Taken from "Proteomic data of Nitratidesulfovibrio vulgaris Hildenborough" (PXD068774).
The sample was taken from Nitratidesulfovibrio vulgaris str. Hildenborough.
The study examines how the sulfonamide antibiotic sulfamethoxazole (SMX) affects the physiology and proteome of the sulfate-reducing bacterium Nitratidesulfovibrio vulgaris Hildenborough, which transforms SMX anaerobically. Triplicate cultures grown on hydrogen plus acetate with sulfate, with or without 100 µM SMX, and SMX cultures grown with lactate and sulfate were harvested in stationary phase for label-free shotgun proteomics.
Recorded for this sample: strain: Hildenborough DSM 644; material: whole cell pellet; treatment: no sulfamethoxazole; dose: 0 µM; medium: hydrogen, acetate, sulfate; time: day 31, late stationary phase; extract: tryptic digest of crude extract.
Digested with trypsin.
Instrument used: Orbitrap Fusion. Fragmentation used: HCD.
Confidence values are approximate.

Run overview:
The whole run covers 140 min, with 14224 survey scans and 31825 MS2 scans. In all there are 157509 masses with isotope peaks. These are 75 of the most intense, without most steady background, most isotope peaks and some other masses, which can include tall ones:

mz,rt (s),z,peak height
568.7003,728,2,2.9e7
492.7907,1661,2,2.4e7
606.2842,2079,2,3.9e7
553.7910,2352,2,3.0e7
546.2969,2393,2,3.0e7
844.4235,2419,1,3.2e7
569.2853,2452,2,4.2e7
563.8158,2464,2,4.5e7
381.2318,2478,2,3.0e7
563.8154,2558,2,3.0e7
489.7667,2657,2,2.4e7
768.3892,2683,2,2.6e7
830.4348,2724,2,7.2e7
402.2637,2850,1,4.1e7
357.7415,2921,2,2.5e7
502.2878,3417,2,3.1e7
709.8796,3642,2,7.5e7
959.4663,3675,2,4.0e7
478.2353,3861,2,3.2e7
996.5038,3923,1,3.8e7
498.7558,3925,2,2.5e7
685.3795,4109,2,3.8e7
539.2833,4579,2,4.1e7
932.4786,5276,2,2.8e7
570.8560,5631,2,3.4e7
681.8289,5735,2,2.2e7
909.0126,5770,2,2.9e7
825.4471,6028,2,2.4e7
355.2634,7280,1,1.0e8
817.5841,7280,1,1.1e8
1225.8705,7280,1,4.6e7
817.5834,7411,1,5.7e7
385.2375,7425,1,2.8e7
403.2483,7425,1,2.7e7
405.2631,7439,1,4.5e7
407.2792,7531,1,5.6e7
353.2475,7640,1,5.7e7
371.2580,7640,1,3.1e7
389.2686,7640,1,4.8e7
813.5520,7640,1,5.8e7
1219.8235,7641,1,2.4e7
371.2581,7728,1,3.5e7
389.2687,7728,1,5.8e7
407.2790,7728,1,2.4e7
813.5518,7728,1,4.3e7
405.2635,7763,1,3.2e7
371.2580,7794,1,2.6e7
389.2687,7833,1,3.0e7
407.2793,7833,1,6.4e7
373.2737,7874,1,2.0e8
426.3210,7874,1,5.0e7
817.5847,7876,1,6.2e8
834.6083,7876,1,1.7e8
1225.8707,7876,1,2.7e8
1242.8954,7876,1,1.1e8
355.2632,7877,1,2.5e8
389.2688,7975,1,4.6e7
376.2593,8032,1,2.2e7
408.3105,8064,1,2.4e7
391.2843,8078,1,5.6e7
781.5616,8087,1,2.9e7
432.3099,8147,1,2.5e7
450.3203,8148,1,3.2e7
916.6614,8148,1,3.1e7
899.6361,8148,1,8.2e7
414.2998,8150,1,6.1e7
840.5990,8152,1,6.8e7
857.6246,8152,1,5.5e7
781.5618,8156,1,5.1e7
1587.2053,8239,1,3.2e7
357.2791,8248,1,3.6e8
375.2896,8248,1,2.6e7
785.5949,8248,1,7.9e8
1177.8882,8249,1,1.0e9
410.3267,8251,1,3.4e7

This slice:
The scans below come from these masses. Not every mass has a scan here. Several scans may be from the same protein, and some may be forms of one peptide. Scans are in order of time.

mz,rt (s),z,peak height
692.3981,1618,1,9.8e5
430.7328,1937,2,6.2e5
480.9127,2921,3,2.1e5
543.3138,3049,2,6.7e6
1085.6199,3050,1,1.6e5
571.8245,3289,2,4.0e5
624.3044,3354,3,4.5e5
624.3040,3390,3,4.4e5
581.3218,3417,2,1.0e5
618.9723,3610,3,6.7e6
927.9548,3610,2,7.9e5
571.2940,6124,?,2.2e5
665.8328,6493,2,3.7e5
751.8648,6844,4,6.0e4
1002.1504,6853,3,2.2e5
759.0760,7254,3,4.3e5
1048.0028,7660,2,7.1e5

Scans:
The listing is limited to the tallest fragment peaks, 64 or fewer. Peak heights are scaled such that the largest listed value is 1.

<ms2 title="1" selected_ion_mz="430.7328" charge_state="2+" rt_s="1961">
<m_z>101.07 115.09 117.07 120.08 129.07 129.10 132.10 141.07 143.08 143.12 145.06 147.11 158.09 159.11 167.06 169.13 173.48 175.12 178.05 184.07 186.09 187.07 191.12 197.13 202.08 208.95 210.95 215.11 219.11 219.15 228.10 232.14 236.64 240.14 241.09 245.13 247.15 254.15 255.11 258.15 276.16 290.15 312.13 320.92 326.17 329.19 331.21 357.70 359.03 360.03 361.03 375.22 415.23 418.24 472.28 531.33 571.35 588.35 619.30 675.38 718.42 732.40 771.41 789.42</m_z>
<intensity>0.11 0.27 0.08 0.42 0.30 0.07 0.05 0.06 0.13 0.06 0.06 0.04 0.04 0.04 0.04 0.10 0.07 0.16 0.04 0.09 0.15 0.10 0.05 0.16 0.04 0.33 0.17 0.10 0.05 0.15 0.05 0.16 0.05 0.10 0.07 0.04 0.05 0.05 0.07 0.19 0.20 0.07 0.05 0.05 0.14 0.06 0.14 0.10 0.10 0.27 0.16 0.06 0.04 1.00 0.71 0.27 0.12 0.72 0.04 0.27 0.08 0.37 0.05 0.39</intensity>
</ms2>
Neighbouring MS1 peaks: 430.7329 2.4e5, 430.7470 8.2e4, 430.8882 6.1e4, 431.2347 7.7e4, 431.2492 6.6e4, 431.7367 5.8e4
Candidate peptides:
* AGGSGLSVGR: 99%
Source protein: 2-amino-3,7-dideoxy-D-threo-hept-6-ulosonate synthase (DVU_0460, Q72EV8)
Assignments:
* 101.07 = a2
* 117.07 = int. GS-CO
* 129.07 = b2
* 145.06 = int. GS
* 158.09 = a3
* 175.12 = y1
* 184.07 = int. GGS-H2O
* 186.09 = b3
* 202.08 = int. GGS
* 215.11 = y2-NH3
* 232.14 = y2
* 240.14 = int. SGL-H2O
* 255.11 = b4-H2O
* 258.15 = int. SGL
* 312.13 = b5-H2O
* 329.19 = y7-H2O^2
* 331.21 = y3
* 357.70 = y8-H2O^2
* 418.24 = y4
* 531.33 = y5
* 588.35 = y6
* 675.38 = y7
* 732.40 = y8
* 771.41 = y9-H2O
* 789.42 = y9
Another precursor seems to contribute: AAFVPVEK (2+), giving b2 143.08, y1 147.11, y2 276.16, b3 290.15, y3 375.22, y4 472.28, y5 571.35, y6 718.42

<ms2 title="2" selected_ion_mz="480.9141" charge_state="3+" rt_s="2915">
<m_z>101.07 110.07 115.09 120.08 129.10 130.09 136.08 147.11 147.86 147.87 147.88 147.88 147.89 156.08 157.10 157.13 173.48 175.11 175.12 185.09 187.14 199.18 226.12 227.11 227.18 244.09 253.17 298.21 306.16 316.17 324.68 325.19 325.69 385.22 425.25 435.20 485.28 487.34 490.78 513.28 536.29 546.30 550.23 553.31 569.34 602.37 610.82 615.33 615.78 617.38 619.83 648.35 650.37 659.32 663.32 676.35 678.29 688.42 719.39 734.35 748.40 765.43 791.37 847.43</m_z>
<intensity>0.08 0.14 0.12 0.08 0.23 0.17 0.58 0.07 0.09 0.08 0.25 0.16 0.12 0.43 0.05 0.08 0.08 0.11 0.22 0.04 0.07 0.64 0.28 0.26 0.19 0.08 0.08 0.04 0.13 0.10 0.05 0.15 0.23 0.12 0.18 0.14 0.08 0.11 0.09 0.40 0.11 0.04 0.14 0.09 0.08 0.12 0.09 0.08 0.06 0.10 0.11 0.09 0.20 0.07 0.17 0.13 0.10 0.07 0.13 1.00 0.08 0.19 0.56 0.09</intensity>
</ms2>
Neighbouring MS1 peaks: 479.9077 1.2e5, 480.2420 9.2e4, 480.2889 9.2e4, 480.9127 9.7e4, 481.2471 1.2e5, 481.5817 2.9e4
Candidate peptides:
* IRDQYDPQVVAH: 99%
Source protein: 2-amino-3,7-dideoxy-D-threo-hept-6-ulosonate synthase (DVU_0460, Q72EV8)
Assignments:
* 101.07 = imm Q
* 110.07 = imm H
* 136.08 = imm Y
* 156.08 = y1
* 227.11 = y2
* 253.17 = b2-NH3
* 325.19 = int. PQV
* 325.69 = y6^2
* 385.22 = b3
* 425.25 = y4
* 485.28 = a4
* 513.28 = b4
* 536.29 = y5-NH3
* 553.31 = y5
* 648.35 = a5
* 650.37 = y6
* 659.32 = b5-NH3
* 676.35 = b5
* 791.37 = b6

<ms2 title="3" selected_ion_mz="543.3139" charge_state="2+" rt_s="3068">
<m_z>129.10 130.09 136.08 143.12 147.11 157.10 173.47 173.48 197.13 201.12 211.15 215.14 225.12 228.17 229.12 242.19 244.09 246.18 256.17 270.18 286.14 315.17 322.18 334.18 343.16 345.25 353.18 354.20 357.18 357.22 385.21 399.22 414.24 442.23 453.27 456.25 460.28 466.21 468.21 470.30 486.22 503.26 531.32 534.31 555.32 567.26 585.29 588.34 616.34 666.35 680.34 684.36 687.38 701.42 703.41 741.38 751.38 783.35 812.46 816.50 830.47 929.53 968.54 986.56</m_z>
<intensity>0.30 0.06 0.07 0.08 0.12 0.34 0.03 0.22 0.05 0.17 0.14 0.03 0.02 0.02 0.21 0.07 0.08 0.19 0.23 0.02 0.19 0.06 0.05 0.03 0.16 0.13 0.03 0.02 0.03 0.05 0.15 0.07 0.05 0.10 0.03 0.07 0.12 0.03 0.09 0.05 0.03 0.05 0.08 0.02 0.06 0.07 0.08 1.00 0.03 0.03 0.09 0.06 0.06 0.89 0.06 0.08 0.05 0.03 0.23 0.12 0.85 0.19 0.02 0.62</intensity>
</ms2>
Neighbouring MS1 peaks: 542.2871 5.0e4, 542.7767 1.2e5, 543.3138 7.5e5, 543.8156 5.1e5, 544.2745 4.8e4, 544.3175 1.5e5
Candidate peptides:
* VGVELGADVVK: 99%
Source protein: 2-amino-3,7-dideoxy-D-threo-hept-6-ulosonate synthase (DVU_0460, Q72EV8)
Assignments:
* 129.10 = a2
* 130.09 = y1-NH3
* 147.11 = y1
* 157.10 = b2
* 201.12 = int. VE-CO
* 228.17 = a3
* 229.12 = int. VE
* 244.09 = int. GAD
* 246.18 = y2
* 256.17 = b3
* 286.14 = int. GVE
* 343.16 = int. GADV
* 345.25 = y3
* 357.18 = int. LGAD
* 357.22 = a4
* 385.21 = b4
* 399.22 = int. GVEL
* 460.28 = y4
* 531.32 = y5
* 534.31 = prec-H2O^2
* 555.32 = b6
* 588.34 = y6
* 701.42 = y7
* 741.38 = b8
* 812.46 = y8-H2O
* 830.47 = y8
* 929.53 = y9
* 968.54 = y10-H2O
* 986.56 = y10

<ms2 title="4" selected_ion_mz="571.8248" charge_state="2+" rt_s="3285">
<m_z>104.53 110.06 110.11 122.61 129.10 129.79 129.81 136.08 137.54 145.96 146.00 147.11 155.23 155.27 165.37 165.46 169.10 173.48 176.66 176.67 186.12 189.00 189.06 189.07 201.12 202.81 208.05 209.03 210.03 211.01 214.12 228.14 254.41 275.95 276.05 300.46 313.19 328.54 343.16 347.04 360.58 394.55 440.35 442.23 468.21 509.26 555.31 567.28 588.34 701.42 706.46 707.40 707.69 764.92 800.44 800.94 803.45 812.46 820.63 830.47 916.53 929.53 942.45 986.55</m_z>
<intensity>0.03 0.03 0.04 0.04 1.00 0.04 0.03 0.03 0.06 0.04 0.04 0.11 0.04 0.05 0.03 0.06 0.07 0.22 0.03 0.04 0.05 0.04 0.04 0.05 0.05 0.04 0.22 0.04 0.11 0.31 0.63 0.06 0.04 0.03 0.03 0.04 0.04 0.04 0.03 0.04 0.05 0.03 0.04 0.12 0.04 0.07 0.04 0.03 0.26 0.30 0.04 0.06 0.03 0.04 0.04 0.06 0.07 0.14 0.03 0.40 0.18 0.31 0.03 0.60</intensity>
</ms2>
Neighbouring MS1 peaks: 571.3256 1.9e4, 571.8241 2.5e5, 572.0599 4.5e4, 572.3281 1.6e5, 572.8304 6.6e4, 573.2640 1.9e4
Compared with scan 3, the neutral mass is about 57.02 Da heavier. The peaks in common include scan 3's y1, y6, y7, y8, y9 and y10. Shifted by that mass: scan 3's b2 to 214.12, b3 to 313.19, b4 to 442.23.
Candidate peptides:
* [+57.0215]-VGVELGADVVK: 85%
Source protein: 2-amino-3,7-dideoxy-D-threo-hept-6-ulosonate synthase (DVU_0460, Q72EV8)
Assignments:
* 129.10 = a1
* 147.11 = y1
* 186.12 = a2
* 214.12 = b2
* 313.19 = b3
* 343.16 = int. GADV
* 442.23 = b4
* 555.31 = b5
* 588.34 = y6
* 701.42 = y7
* 812.46 = y8-H2O
* 830.47 = y8
* 929.53 = y9
* 986.55 = y10

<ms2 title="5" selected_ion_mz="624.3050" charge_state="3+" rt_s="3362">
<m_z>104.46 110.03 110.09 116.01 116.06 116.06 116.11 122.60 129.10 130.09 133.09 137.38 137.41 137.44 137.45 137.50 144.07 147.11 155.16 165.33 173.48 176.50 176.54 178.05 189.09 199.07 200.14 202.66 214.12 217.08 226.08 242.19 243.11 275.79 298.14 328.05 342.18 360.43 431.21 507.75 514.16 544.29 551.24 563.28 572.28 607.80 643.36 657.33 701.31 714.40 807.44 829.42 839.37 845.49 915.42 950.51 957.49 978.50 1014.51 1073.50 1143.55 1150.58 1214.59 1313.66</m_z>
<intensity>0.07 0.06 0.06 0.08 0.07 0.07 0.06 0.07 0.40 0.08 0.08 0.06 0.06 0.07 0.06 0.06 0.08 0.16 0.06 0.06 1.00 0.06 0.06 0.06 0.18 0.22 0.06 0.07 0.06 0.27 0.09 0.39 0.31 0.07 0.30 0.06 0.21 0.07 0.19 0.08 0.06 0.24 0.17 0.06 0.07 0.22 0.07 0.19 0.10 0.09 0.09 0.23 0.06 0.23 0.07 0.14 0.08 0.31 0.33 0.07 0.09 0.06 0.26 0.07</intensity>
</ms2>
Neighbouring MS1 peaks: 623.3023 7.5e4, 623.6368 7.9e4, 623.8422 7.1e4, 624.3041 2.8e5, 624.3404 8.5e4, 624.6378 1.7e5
Candidate peptides:
* DTVNQVAEGGADAVLM[+15.9949]HK: 95%
Source protein: 2-amino-3,7-dideoxy-D-threo-hept-6-ulosonate synthase (DVU_0460, Q72EV8)
Assignments:
* 129.10 = y1-H2O
* 130.09 = y1-NH3
* 147.11 = y1
* 189.09 = a2
* 199.07 = b2-H2O
* 217.08 = b2
* 298.14 = b3-H2O
* 342.18 = int. VNQ
* 431.21 = y3
* 507.75 = y10^2
* 544.29 = y4
* 563.28 = y11-H2O^2
* 572.28 = y11^2
* 607.80 = y12^2
* 643.36 = y5
* 714.40 = y6
* 829.42 = y7
* 950.51 = y10-CH4SO
* 957.49 = y9
* 1014.51 = y10
* 1143.55 = y11
* 1214.59 = y12
* 1313.66 = y13

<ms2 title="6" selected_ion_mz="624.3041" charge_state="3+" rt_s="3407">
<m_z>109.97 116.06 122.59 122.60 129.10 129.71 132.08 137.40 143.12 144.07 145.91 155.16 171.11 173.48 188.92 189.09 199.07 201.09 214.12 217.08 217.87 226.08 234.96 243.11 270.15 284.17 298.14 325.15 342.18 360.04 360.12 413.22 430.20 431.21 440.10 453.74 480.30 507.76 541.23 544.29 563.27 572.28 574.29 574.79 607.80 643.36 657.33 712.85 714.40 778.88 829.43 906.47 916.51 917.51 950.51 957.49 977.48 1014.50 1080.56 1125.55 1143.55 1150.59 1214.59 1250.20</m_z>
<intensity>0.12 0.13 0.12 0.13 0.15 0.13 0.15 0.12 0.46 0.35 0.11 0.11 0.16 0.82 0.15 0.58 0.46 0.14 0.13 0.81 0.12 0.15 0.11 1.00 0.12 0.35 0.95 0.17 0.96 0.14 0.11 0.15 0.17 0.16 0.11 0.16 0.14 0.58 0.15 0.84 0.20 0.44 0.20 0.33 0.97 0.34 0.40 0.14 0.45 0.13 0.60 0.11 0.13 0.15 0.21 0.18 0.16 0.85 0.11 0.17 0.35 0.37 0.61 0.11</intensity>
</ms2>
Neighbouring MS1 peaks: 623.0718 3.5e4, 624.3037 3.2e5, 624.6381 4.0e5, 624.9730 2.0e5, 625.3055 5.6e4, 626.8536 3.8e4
Same precursor as scan 5. The peaks in common include that scan's y7, y9, y10, y10^2, y11, y11^2, y12 and y12^2.
Candidate peptides:
* DTVNQVAEGGADAVLM[+15.9949]HK: 99%
Source protein: 2-amino-3,7-dideoxy-D-threo-hept-6-ulosonate synthase (DVU_0460, Q72EV8)
Assignments:
* 129.10 = y1-H2O
* 143.12 = int. VA-CO
* 171.11 = int. VA
* 189.09 = a2
* 199.07 = b2-H2O
* 201.09 = int. AE
* 214.12 = int. VN
* 217.08 = b2
* 243.11 = int. NQ
* 284.17 = y2
* 298.14 = b3-H2O
* 342.18 = int. VNQ
* 413.22 = int. NQVA
* 430.20 = b4
* 431.21 = y3
* 480.30 = y4-CH4SO
* 507.76 = y10^2
* 541.23 = b5-NH3
* 544.29 = y4
* 563.27 = y11-H2O^2
* 572.28 = y11^2
* 607.80 = y12^2
* 643.36 = y5
* 657.33 = b6
* 712.85 = y14-NH3^2
* 714.40 = y6
* 829.43 = y7
* 950.51 = y10-CH4SO
* 957.49 = y9
* 1014.50 = y10
* 1125.55 = y11-H2O
* 1143.55 = y11
* 1150.59 = y12-CH4SO
* 1214.59 = y12

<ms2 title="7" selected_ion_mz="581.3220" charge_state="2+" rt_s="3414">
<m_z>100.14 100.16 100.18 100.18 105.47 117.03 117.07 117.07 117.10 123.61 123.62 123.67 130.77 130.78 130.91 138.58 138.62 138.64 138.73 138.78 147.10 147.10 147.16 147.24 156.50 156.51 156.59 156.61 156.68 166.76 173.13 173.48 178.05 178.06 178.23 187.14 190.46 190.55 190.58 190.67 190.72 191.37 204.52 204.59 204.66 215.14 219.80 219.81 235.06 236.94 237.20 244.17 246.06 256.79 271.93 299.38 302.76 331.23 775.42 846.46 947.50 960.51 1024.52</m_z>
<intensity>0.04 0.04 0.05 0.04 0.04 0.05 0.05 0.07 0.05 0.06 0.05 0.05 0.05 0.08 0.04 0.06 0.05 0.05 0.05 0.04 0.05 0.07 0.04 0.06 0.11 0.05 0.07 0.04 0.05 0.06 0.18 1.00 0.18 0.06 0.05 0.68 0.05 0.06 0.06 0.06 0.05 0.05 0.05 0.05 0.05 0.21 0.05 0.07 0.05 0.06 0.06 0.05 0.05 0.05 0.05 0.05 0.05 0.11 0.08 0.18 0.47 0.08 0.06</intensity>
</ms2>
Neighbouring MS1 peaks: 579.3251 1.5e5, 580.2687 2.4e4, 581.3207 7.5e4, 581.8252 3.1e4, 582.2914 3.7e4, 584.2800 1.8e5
Candidate peptides:
* TLTATVEDAIK: 90%
Source protein: 2-amino-3,7-dideoxy-D-threo-hept-6-ulosonate synthase (DVU_0460, Q72EV8)
Assignments:
* 187.14 = a2
* 215.14 = b2
* 331.23 = y3
* 775.42 = y7
* 846.46 = y8
* 947.50 = y9

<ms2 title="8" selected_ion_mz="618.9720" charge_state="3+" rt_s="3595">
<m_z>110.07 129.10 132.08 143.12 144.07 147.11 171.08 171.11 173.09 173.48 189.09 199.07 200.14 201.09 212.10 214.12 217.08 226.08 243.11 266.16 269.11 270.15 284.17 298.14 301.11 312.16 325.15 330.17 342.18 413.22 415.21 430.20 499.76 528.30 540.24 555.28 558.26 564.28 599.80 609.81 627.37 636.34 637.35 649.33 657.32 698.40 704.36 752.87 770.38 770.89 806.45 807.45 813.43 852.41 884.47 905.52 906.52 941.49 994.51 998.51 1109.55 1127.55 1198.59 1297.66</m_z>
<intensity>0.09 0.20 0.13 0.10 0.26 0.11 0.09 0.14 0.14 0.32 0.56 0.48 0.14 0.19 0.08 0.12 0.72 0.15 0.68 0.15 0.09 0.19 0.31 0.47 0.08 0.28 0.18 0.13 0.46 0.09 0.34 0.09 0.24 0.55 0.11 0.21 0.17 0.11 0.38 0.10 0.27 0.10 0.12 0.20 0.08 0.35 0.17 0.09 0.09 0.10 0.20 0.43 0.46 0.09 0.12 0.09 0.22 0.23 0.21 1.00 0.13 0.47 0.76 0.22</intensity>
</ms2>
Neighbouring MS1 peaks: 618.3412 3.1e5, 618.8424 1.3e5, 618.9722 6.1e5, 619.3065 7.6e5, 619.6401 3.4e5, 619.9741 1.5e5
Against scan 6, the neutral mass is about 16.00 Da lighter. Recurring here: that scan's b2, b4, b6 and y2. Shifted by that mass: that scan's y3 to 415.21, y4 to 528.30, y5 to 627.37, y6 to 698.40, y7 to 813.43.
Candidate peptides:
* DTVNQVAEGGADAVLMHK: 99%
Source protein: 2-amino-3,7-dideoxy-D-threo-hept-6-ulosonate synthase (DVU_0460, Q72EV8)
Assignments:
* 110.07 = imm H
* 129.10 = y1-H2O
* 143.12 = int. VA-CO
* 147.11 = y1
* 171.11 = int. VA
* 173.09 = int. AE-CO
* 189.09 = a2
* 199.07 = b2-H2O
* 201.09 = int. AE
* 214.12 = int. VN
* 217.08 = b2
* 243.11 = int. NQ
* 266.16 = y2-H2O
* 269.11 = int. MH
* 284.17 = y2
* 298.14 = b3-H2O
* 301.11 = int. GGAD
* 342.18 = int. VNQ
* 413.22 = int. NQVA
* 415.21 = y3
* 430.20 = b4
* 499.76 = y10^2
* 528.30 = y4
* 540.24 = b5-H2O
* 555.28 = y11-H2O^2
* 558.26 = b5
* 564.28 = y11^2
* 599.80 = y12^2
* 627.37 = y5
* 649.33 = y13^2
* 657.32 = b6
* 698.40 = y6
* 704.36 = y14-H2O^2
* 770.38 = y15^2
* 813.43 = y7
* 884.47 = y8
* 941.49 = y9
* 998.51 = y10
* 1109.55 = y11-H2O
* 1127.55 = y11
* 1198.59 = y12
* 1297.66 = y13

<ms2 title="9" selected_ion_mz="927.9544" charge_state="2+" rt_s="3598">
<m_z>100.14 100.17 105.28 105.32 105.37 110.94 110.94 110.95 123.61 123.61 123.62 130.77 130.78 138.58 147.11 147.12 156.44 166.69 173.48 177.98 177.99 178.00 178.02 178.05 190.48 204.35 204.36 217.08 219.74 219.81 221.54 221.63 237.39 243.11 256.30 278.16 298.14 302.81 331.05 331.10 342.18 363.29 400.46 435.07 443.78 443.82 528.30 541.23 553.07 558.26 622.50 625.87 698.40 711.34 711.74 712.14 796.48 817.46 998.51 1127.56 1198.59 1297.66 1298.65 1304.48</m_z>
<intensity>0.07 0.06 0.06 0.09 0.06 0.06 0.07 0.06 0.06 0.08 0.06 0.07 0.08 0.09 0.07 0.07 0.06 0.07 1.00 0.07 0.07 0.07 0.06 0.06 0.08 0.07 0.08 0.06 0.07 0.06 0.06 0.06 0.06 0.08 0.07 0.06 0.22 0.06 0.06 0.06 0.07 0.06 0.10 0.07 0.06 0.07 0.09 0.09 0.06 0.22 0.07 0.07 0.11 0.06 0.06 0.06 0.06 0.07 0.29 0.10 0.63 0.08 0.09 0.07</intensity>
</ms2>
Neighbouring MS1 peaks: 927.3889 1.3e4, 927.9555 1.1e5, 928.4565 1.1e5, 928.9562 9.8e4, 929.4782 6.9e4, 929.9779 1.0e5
Same neutral mass as scan 8, at another charge and at about the same time. Recurring here: scan 8's b2, b5, y4, y6, y10, y11, y12 and y13.
Candidate peptides:
* DTVNQVAEGGADAVLMHK: 90%
Source protein: 2-amino-3,7-dideoxy-D-threo-hept-6-ulosonate synthase (DVU_0460, Q72EV8)
Assignments:
* 217.08 = b2
* 298.14 = b3-H2O
* 342.18 = int. VNQ
* 528.30 = y4
* 541.23 = b5-NH3
* 558.26 = b5
* 698.40 = y6
* 711.34 = b7-NH3
* 998.51 = y10
* 1127.56 = y11
* 1198.59 = y12
* 1297.66 = y13
* 1298.65 = y13 13C

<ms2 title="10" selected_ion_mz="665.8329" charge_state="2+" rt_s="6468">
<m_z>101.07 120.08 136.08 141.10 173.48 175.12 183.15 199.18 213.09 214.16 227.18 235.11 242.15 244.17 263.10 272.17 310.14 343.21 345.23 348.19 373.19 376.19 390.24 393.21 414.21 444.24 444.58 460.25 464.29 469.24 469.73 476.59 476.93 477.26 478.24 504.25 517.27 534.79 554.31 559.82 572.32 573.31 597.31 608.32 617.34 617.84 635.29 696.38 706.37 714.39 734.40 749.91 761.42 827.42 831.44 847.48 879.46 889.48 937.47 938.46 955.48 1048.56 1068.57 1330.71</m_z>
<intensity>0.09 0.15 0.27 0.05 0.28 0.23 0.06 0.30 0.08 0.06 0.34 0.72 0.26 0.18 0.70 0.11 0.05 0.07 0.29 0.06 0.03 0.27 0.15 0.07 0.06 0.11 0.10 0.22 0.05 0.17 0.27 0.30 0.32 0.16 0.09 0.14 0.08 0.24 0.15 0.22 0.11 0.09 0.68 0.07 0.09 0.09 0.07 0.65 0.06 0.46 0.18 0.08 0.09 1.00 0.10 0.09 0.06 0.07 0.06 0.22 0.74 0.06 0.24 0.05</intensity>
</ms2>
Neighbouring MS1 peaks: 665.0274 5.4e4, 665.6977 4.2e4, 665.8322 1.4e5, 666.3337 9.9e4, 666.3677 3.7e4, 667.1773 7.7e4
Candidate peptides:
* DFLQMVHDAVR: 99%
Source protein: 2-amino-3,7-dideoxy-D-threo-hept-6-ulosonate synthase (DVU_0460, Q72EV8)
Assignments:
* 101.07 = imm Q
* 120.08 = imm F
* 175.12 = y1
* 214.16 = int. LQ-CO
* 235.11 = a2
* 242.15 = int. LQ
* 263.10 = b2
* 345.23 = y3
* 348.19 = a3
* 373.19 = int. LQM
* 376.19 = b3
* 414.21 = y7^2
* 460.25 = y4
* 469.24 = y8-H2O^2
* 469.73 = y8-NH3^2
* 478.24 = y8^2
* 504.25 = b4
* 534.79 = y9^2
* 597.31 = y5
* 608.32 = y10^2
* 635.29 = b5
* 696.38 = y6
* 827.42 = y7
* 937.47 = y8-H2O
* 938.46 = y8-NH3
* 955.48 = y8
* 1068.57 = y9

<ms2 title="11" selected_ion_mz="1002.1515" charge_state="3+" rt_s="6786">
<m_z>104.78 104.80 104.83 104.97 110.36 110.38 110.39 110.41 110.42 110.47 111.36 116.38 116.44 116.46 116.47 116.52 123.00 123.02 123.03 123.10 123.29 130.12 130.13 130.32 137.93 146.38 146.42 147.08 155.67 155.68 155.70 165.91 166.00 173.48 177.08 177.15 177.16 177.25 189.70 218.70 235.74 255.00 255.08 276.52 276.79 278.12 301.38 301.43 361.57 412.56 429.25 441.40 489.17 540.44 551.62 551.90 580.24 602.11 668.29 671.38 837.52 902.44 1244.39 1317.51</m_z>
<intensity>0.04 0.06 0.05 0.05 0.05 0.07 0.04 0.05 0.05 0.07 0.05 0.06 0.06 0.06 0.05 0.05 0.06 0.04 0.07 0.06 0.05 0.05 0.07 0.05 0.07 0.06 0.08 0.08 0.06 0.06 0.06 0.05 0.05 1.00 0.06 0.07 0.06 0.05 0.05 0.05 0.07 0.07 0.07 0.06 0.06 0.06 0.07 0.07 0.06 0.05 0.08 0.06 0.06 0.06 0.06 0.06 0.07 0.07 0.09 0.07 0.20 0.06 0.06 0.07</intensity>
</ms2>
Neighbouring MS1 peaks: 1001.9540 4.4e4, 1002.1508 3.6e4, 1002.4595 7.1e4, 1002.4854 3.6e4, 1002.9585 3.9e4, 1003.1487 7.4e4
Candidate peptides:
* VPYTGDMDTFAHVVQSC[+57.0215]C[+57.0215]VPVVIAGGPK: 60%
Source protein: 2-amino-3,7-dideoxy-D-threo-hept-6-ulosonate synthase (DVU_0460, Q72EV8), if the peptide is right
Assignments:
* 429.25 = y5
* 668.29 = b12^2
* 837.52 = y9

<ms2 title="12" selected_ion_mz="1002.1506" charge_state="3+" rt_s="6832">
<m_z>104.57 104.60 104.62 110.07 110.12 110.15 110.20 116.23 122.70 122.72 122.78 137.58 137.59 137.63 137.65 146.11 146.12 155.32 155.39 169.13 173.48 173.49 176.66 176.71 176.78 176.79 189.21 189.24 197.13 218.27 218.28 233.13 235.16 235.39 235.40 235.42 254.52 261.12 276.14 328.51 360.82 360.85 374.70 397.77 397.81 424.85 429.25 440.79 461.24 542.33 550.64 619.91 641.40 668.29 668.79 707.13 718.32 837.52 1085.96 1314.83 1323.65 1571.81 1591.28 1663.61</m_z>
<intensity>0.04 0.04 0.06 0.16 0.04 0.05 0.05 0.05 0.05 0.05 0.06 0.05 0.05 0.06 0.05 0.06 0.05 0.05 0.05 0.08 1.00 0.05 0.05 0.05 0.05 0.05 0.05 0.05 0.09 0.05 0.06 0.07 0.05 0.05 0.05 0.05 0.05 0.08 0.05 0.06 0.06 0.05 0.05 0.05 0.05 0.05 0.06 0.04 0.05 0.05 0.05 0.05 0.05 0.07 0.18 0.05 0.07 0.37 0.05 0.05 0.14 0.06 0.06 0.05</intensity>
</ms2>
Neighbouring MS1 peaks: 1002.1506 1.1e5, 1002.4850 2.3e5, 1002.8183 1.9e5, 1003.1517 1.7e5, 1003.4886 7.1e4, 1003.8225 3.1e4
Candidate peptides:
* VPYTGDMDTFAHVVQSC[+57.0215]C[+57.0215]VPVVIAGGPK: 90%
Source protein: 2-amino-3,7-dideoxy-D-threo-hept-6-ulosonate synthase (DVU_0460, Q72EV8)
Assignments:
* 110.07 = imm H
* 169.13 = a2
* 197.13 = b2
* 429.25 = y5
* 461.24 = b4
* 542.33 = y6
* 641.40 = y7
* 668.29 = b12^2
* 837.52 = y9

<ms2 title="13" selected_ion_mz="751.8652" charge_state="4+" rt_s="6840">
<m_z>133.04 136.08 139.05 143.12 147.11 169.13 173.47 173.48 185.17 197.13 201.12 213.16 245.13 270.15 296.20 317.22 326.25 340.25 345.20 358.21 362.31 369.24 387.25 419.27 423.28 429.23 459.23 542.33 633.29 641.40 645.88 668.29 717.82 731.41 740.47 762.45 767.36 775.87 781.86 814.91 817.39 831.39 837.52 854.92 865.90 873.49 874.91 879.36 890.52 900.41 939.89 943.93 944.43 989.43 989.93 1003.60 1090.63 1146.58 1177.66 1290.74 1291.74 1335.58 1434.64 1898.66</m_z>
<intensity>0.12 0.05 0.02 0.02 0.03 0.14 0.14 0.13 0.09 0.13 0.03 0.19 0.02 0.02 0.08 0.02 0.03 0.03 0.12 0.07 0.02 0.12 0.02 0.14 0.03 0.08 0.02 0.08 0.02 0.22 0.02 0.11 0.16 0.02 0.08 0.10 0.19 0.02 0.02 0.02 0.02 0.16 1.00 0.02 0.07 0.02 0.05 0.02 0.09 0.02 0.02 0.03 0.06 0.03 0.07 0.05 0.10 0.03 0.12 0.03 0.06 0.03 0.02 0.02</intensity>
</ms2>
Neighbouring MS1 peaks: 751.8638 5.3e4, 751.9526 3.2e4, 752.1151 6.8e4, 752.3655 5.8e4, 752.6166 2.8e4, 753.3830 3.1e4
Same neutral mass as scan 12, at another charge and at about the same time. Shared peaks include scan 12's b2, b12^2, y6, y7 and y9.
Candidate peptides:
* VPYTGDMDTFAHVVQSC[+57.0215]C[+57.0215]VPVVIAGGPK: 99%
Source protein: 2-amino-3,7-dideoxy-D-threo-hept-6-ulosonate synthase (DVU_0460, Q72EV8)
Assignments:
* 133.04 = imm C(cam)
* 136.08 = imm Y
* 147.11 = y1
* 169.13 = a2
* 185.17 = int. VI-CO
* 197.13 = b2
* 213.16 = int. VI
* 296.20 = int. VPV
* 358.21 = y4
* 419.27 = y9^2
* 542.33 = y6
* 633.29 = b6
* 641.40 = y7
* 668.29 = b12^2
* 717.82 = b13^2
* 740.47 = y8
* 767.36 = b14^2
* 831.39 = b15^2
* 837.52 = y9
* 865.90 = b16-H2O^2
* 874.91 = b16^2
* 879.36 = b8
* 1335.58 = b12
* 1434.64 = b13

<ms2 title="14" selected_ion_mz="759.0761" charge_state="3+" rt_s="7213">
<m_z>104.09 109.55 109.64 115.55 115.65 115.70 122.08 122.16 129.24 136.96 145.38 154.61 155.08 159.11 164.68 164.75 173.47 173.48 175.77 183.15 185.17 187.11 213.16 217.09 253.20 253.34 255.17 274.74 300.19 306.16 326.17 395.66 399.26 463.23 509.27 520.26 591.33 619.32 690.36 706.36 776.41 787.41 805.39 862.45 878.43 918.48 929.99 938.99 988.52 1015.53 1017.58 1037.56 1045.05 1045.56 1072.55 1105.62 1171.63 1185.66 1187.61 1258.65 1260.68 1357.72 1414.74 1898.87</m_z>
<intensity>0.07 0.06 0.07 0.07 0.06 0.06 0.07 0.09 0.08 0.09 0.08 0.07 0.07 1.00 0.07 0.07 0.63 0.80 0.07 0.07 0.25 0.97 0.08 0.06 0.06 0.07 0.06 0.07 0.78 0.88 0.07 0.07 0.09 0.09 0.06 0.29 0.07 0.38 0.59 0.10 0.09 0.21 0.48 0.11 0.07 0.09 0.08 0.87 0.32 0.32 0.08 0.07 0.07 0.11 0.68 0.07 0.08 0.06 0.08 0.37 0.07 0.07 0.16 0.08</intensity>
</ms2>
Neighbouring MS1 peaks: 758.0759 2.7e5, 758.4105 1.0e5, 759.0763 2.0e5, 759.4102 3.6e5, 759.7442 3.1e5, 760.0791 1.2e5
Candidate peptides:
* SVIVPLDHGVSVGPIDGLVDMR: 99%
Source protein: 2-amino-3,7-dideoxy-D-threo-hept-6-ulosonate synthase (DVU_0460, Q72EV8)
Assignments:
* 155.08 = int. GP
* 159.11 = a2
* 185.17 = int. VI-CO
* 187.11 = b2
* 213.16 = int. VI
* 300.19 = b3
* 306.16 = y2
* 326.17 = int. PLD
* 399.26 = b4
* 463.23 = int. PLDH
* 520.26 = y4
* 619.32 = int. PLDHGV
* 690.36 = y6
* 776.41 = y15^2
* 805.39 = y7
* 918.48 = y8
* 929.99 = y18-H2O^2
* 938.99 = y18^2
* 988.52 = y19^2
* 1015.53 = y9
* 1017.58 = b10
* 1045.05 = y20^2
* 1045.56 = y20^2 13C
* 1072.55 = y10
* 1171.63 = y11
* 1185.66 = b12-H2O
* 1258.65 = y12
* 1260.68 = b13
* 1414.74 = y14

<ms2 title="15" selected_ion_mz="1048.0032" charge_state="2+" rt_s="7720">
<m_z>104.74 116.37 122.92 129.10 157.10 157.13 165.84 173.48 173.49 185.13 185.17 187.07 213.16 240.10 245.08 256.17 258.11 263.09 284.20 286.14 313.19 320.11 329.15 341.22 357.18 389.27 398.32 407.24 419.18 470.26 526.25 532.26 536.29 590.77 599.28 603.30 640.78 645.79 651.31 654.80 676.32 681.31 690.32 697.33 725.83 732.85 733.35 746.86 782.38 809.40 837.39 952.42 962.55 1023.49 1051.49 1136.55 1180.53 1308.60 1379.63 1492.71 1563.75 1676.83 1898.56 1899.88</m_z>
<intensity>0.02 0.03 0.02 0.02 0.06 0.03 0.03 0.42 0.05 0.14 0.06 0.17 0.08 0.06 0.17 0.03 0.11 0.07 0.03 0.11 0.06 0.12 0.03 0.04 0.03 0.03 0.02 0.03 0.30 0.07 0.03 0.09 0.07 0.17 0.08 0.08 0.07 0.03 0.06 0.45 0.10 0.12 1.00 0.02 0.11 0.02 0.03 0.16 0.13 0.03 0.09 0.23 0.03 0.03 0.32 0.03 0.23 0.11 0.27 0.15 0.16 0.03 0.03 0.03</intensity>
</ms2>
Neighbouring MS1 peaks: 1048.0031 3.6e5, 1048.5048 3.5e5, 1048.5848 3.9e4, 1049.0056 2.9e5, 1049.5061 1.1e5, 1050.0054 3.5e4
Candidate peptides:
* GLVHEDWDVEQAIAIVGED: 99%
Source protein: 2-amino-3,7-dideoxy-D-threo-hept-6-ulosonate synthase (DVU_0460, Q72EV8)
Assignments:
* 129.10 = int. VG-CO
* 157.10 = int. VG
* 157.13 = int. AI-CO
* 185.13 = int. AI
* 185.17 = int. LV-CO
* 187.07 = int. GE
* 213.16 = int. LV
* 240.10 = int. EQ-H2O
* 245.08 = y2-H2O
* 256.17 = int. AIA
* 258.11 = int. EQ
* 263.09 = y2
* 284.20 = int. AIV
* 286.14 = int. VGE
* 313.19 = int. QAI
* 320.11 = y3
* 329.15 = int. EQA
* 341.22 = int. AIVG
* 357.18 = int. VEQ
* 407.24 = b4
* 419.18 = y4
* 526.25 = b9^2
* 532.26 = y5
* 536.29 = b5
* 590.77 = b10^2
* 603.30 = y6
* 645.79 = b11-H2O^2
* 651.31 = b6
* 654.80 = b11^2
* 681.31 = b12-H2O^2
* 690.32 = b12^2
* 746.86 = b13^2
* 782.38 = b14^2
* 809.40 = a7
* 837.39 = b7
* 952.42 = b8
* 1023.49 = a9
* 1051.49 = b9
* 1180.53 = b10
* 1308.60 = b11
* 1379.63 = b12
* 1492.71 = b13
* 1563.75 = b14
* 1676.83 = b15

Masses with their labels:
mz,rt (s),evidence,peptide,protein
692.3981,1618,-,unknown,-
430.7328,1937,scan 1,AGGSGLSVGR,"2-amino-3,7-dideoxy-D-threo-hept-6-ulosonate synthase (Q72EV8)"
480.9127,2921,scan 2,IRDQYDPQVVAH,"2-amino-3,7-dideoxy-D-threo-hept-6-ulosonate synthase (Q72EV8)"
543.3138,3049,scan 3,VGVELGADVVK,"2-amino-3,7-dideoxy-D-threo-hept-6-ulosonate synthase (Q72EV8)"
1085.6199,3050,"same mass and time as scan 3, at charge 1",VGVELGADVVK,"2-amino-3,7-dideoxy-D-threo-hept-6-ulosonate synthase (Q72EV8)"
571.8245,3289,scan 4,[+57.0215]-VGVELGADVVK,"2-amino-3,7-dideoxy-D-threo-hept-6-ulosonate synthase (Q72EV8)"
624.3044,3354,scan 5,DTVNQVAEGGADAVLM[+15.9949]HK,"2-amino-3,7-dideoxy-D-threo-hept-6-ulosonate synthase (Q72EV8)"
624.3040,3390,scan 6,DTVNQVAEGGADAVLM[+15.9949]HK,"2-amino-3,7-dideoxy-D-threo-hept-6-ulosonate synthase (Q72EV8)"
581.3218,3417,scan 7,TLTATVEDAIK,"2-amino-3,7-dideoxy-D-threo-hept-6-ulosonate synthase (Q72EV8)"
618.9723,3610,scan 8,DTVNQVAEGGADAVLMHK,"2-amino-3,7-dideoxy-D-threo-hept-6-ulosonate synthase (Q72EV8)"
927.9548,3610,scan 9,DTVNQVAEGGADAVLMHK,"2-amino-3,7-dideoxy-D-threo-hept-6-ulosonate synthase (Q72EV8)"
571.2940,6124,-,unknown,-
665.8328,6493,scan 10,DFLQMVHDAVR,"2-amino-3,7-dideoxy-D-threo-hept-6-ulosonate synthase (Q72EV8)"
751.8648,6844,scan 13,VPYTGDMDTFAHVVQSC[+57.0215]C[+57.0215]VPVVIAGGPK,"2-amino-3,7-dideoxy-D-threo-hept-6-ulosonate synthase (Q72EV8)"
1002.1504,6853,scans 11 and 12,VPYTGDMDTFAHVVQSC[+57.0215]C[+57.0215]VPVVIAGGPK,"2-amino-3,7-dideoxy-D-threo-hept-6-ulosonate synthase (Q72EV8)"
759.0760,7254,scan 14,SVIVPLDHGVSVGPIDGLVDMR,"2-amino-3,7-dideoxy-D-threo-hept-6-ulosonate synthase (Q72EV8)"
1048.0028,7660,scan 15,GLVHEDWDVEQAIAIVGED,"2-amino-3,7-dideoxy-D-threo-hept-6-ulosonate synthase (Q72EV8)"

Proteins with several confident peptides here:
- Scans 1, 2, 3, 4, 5, 6, 7, 8, 9, 10, 12, 13, 14 and 15: 9 peptides of 2-amino-3,7-dideoxy-D-threo-hept-6-ulosonate synthase (DVU_0460, Q72EV8). These scans cover residues 20-59, 93-103, 152-163, 167-205, 211-231 and 248-266 of its 266 residues. Scan 11 may belong here too.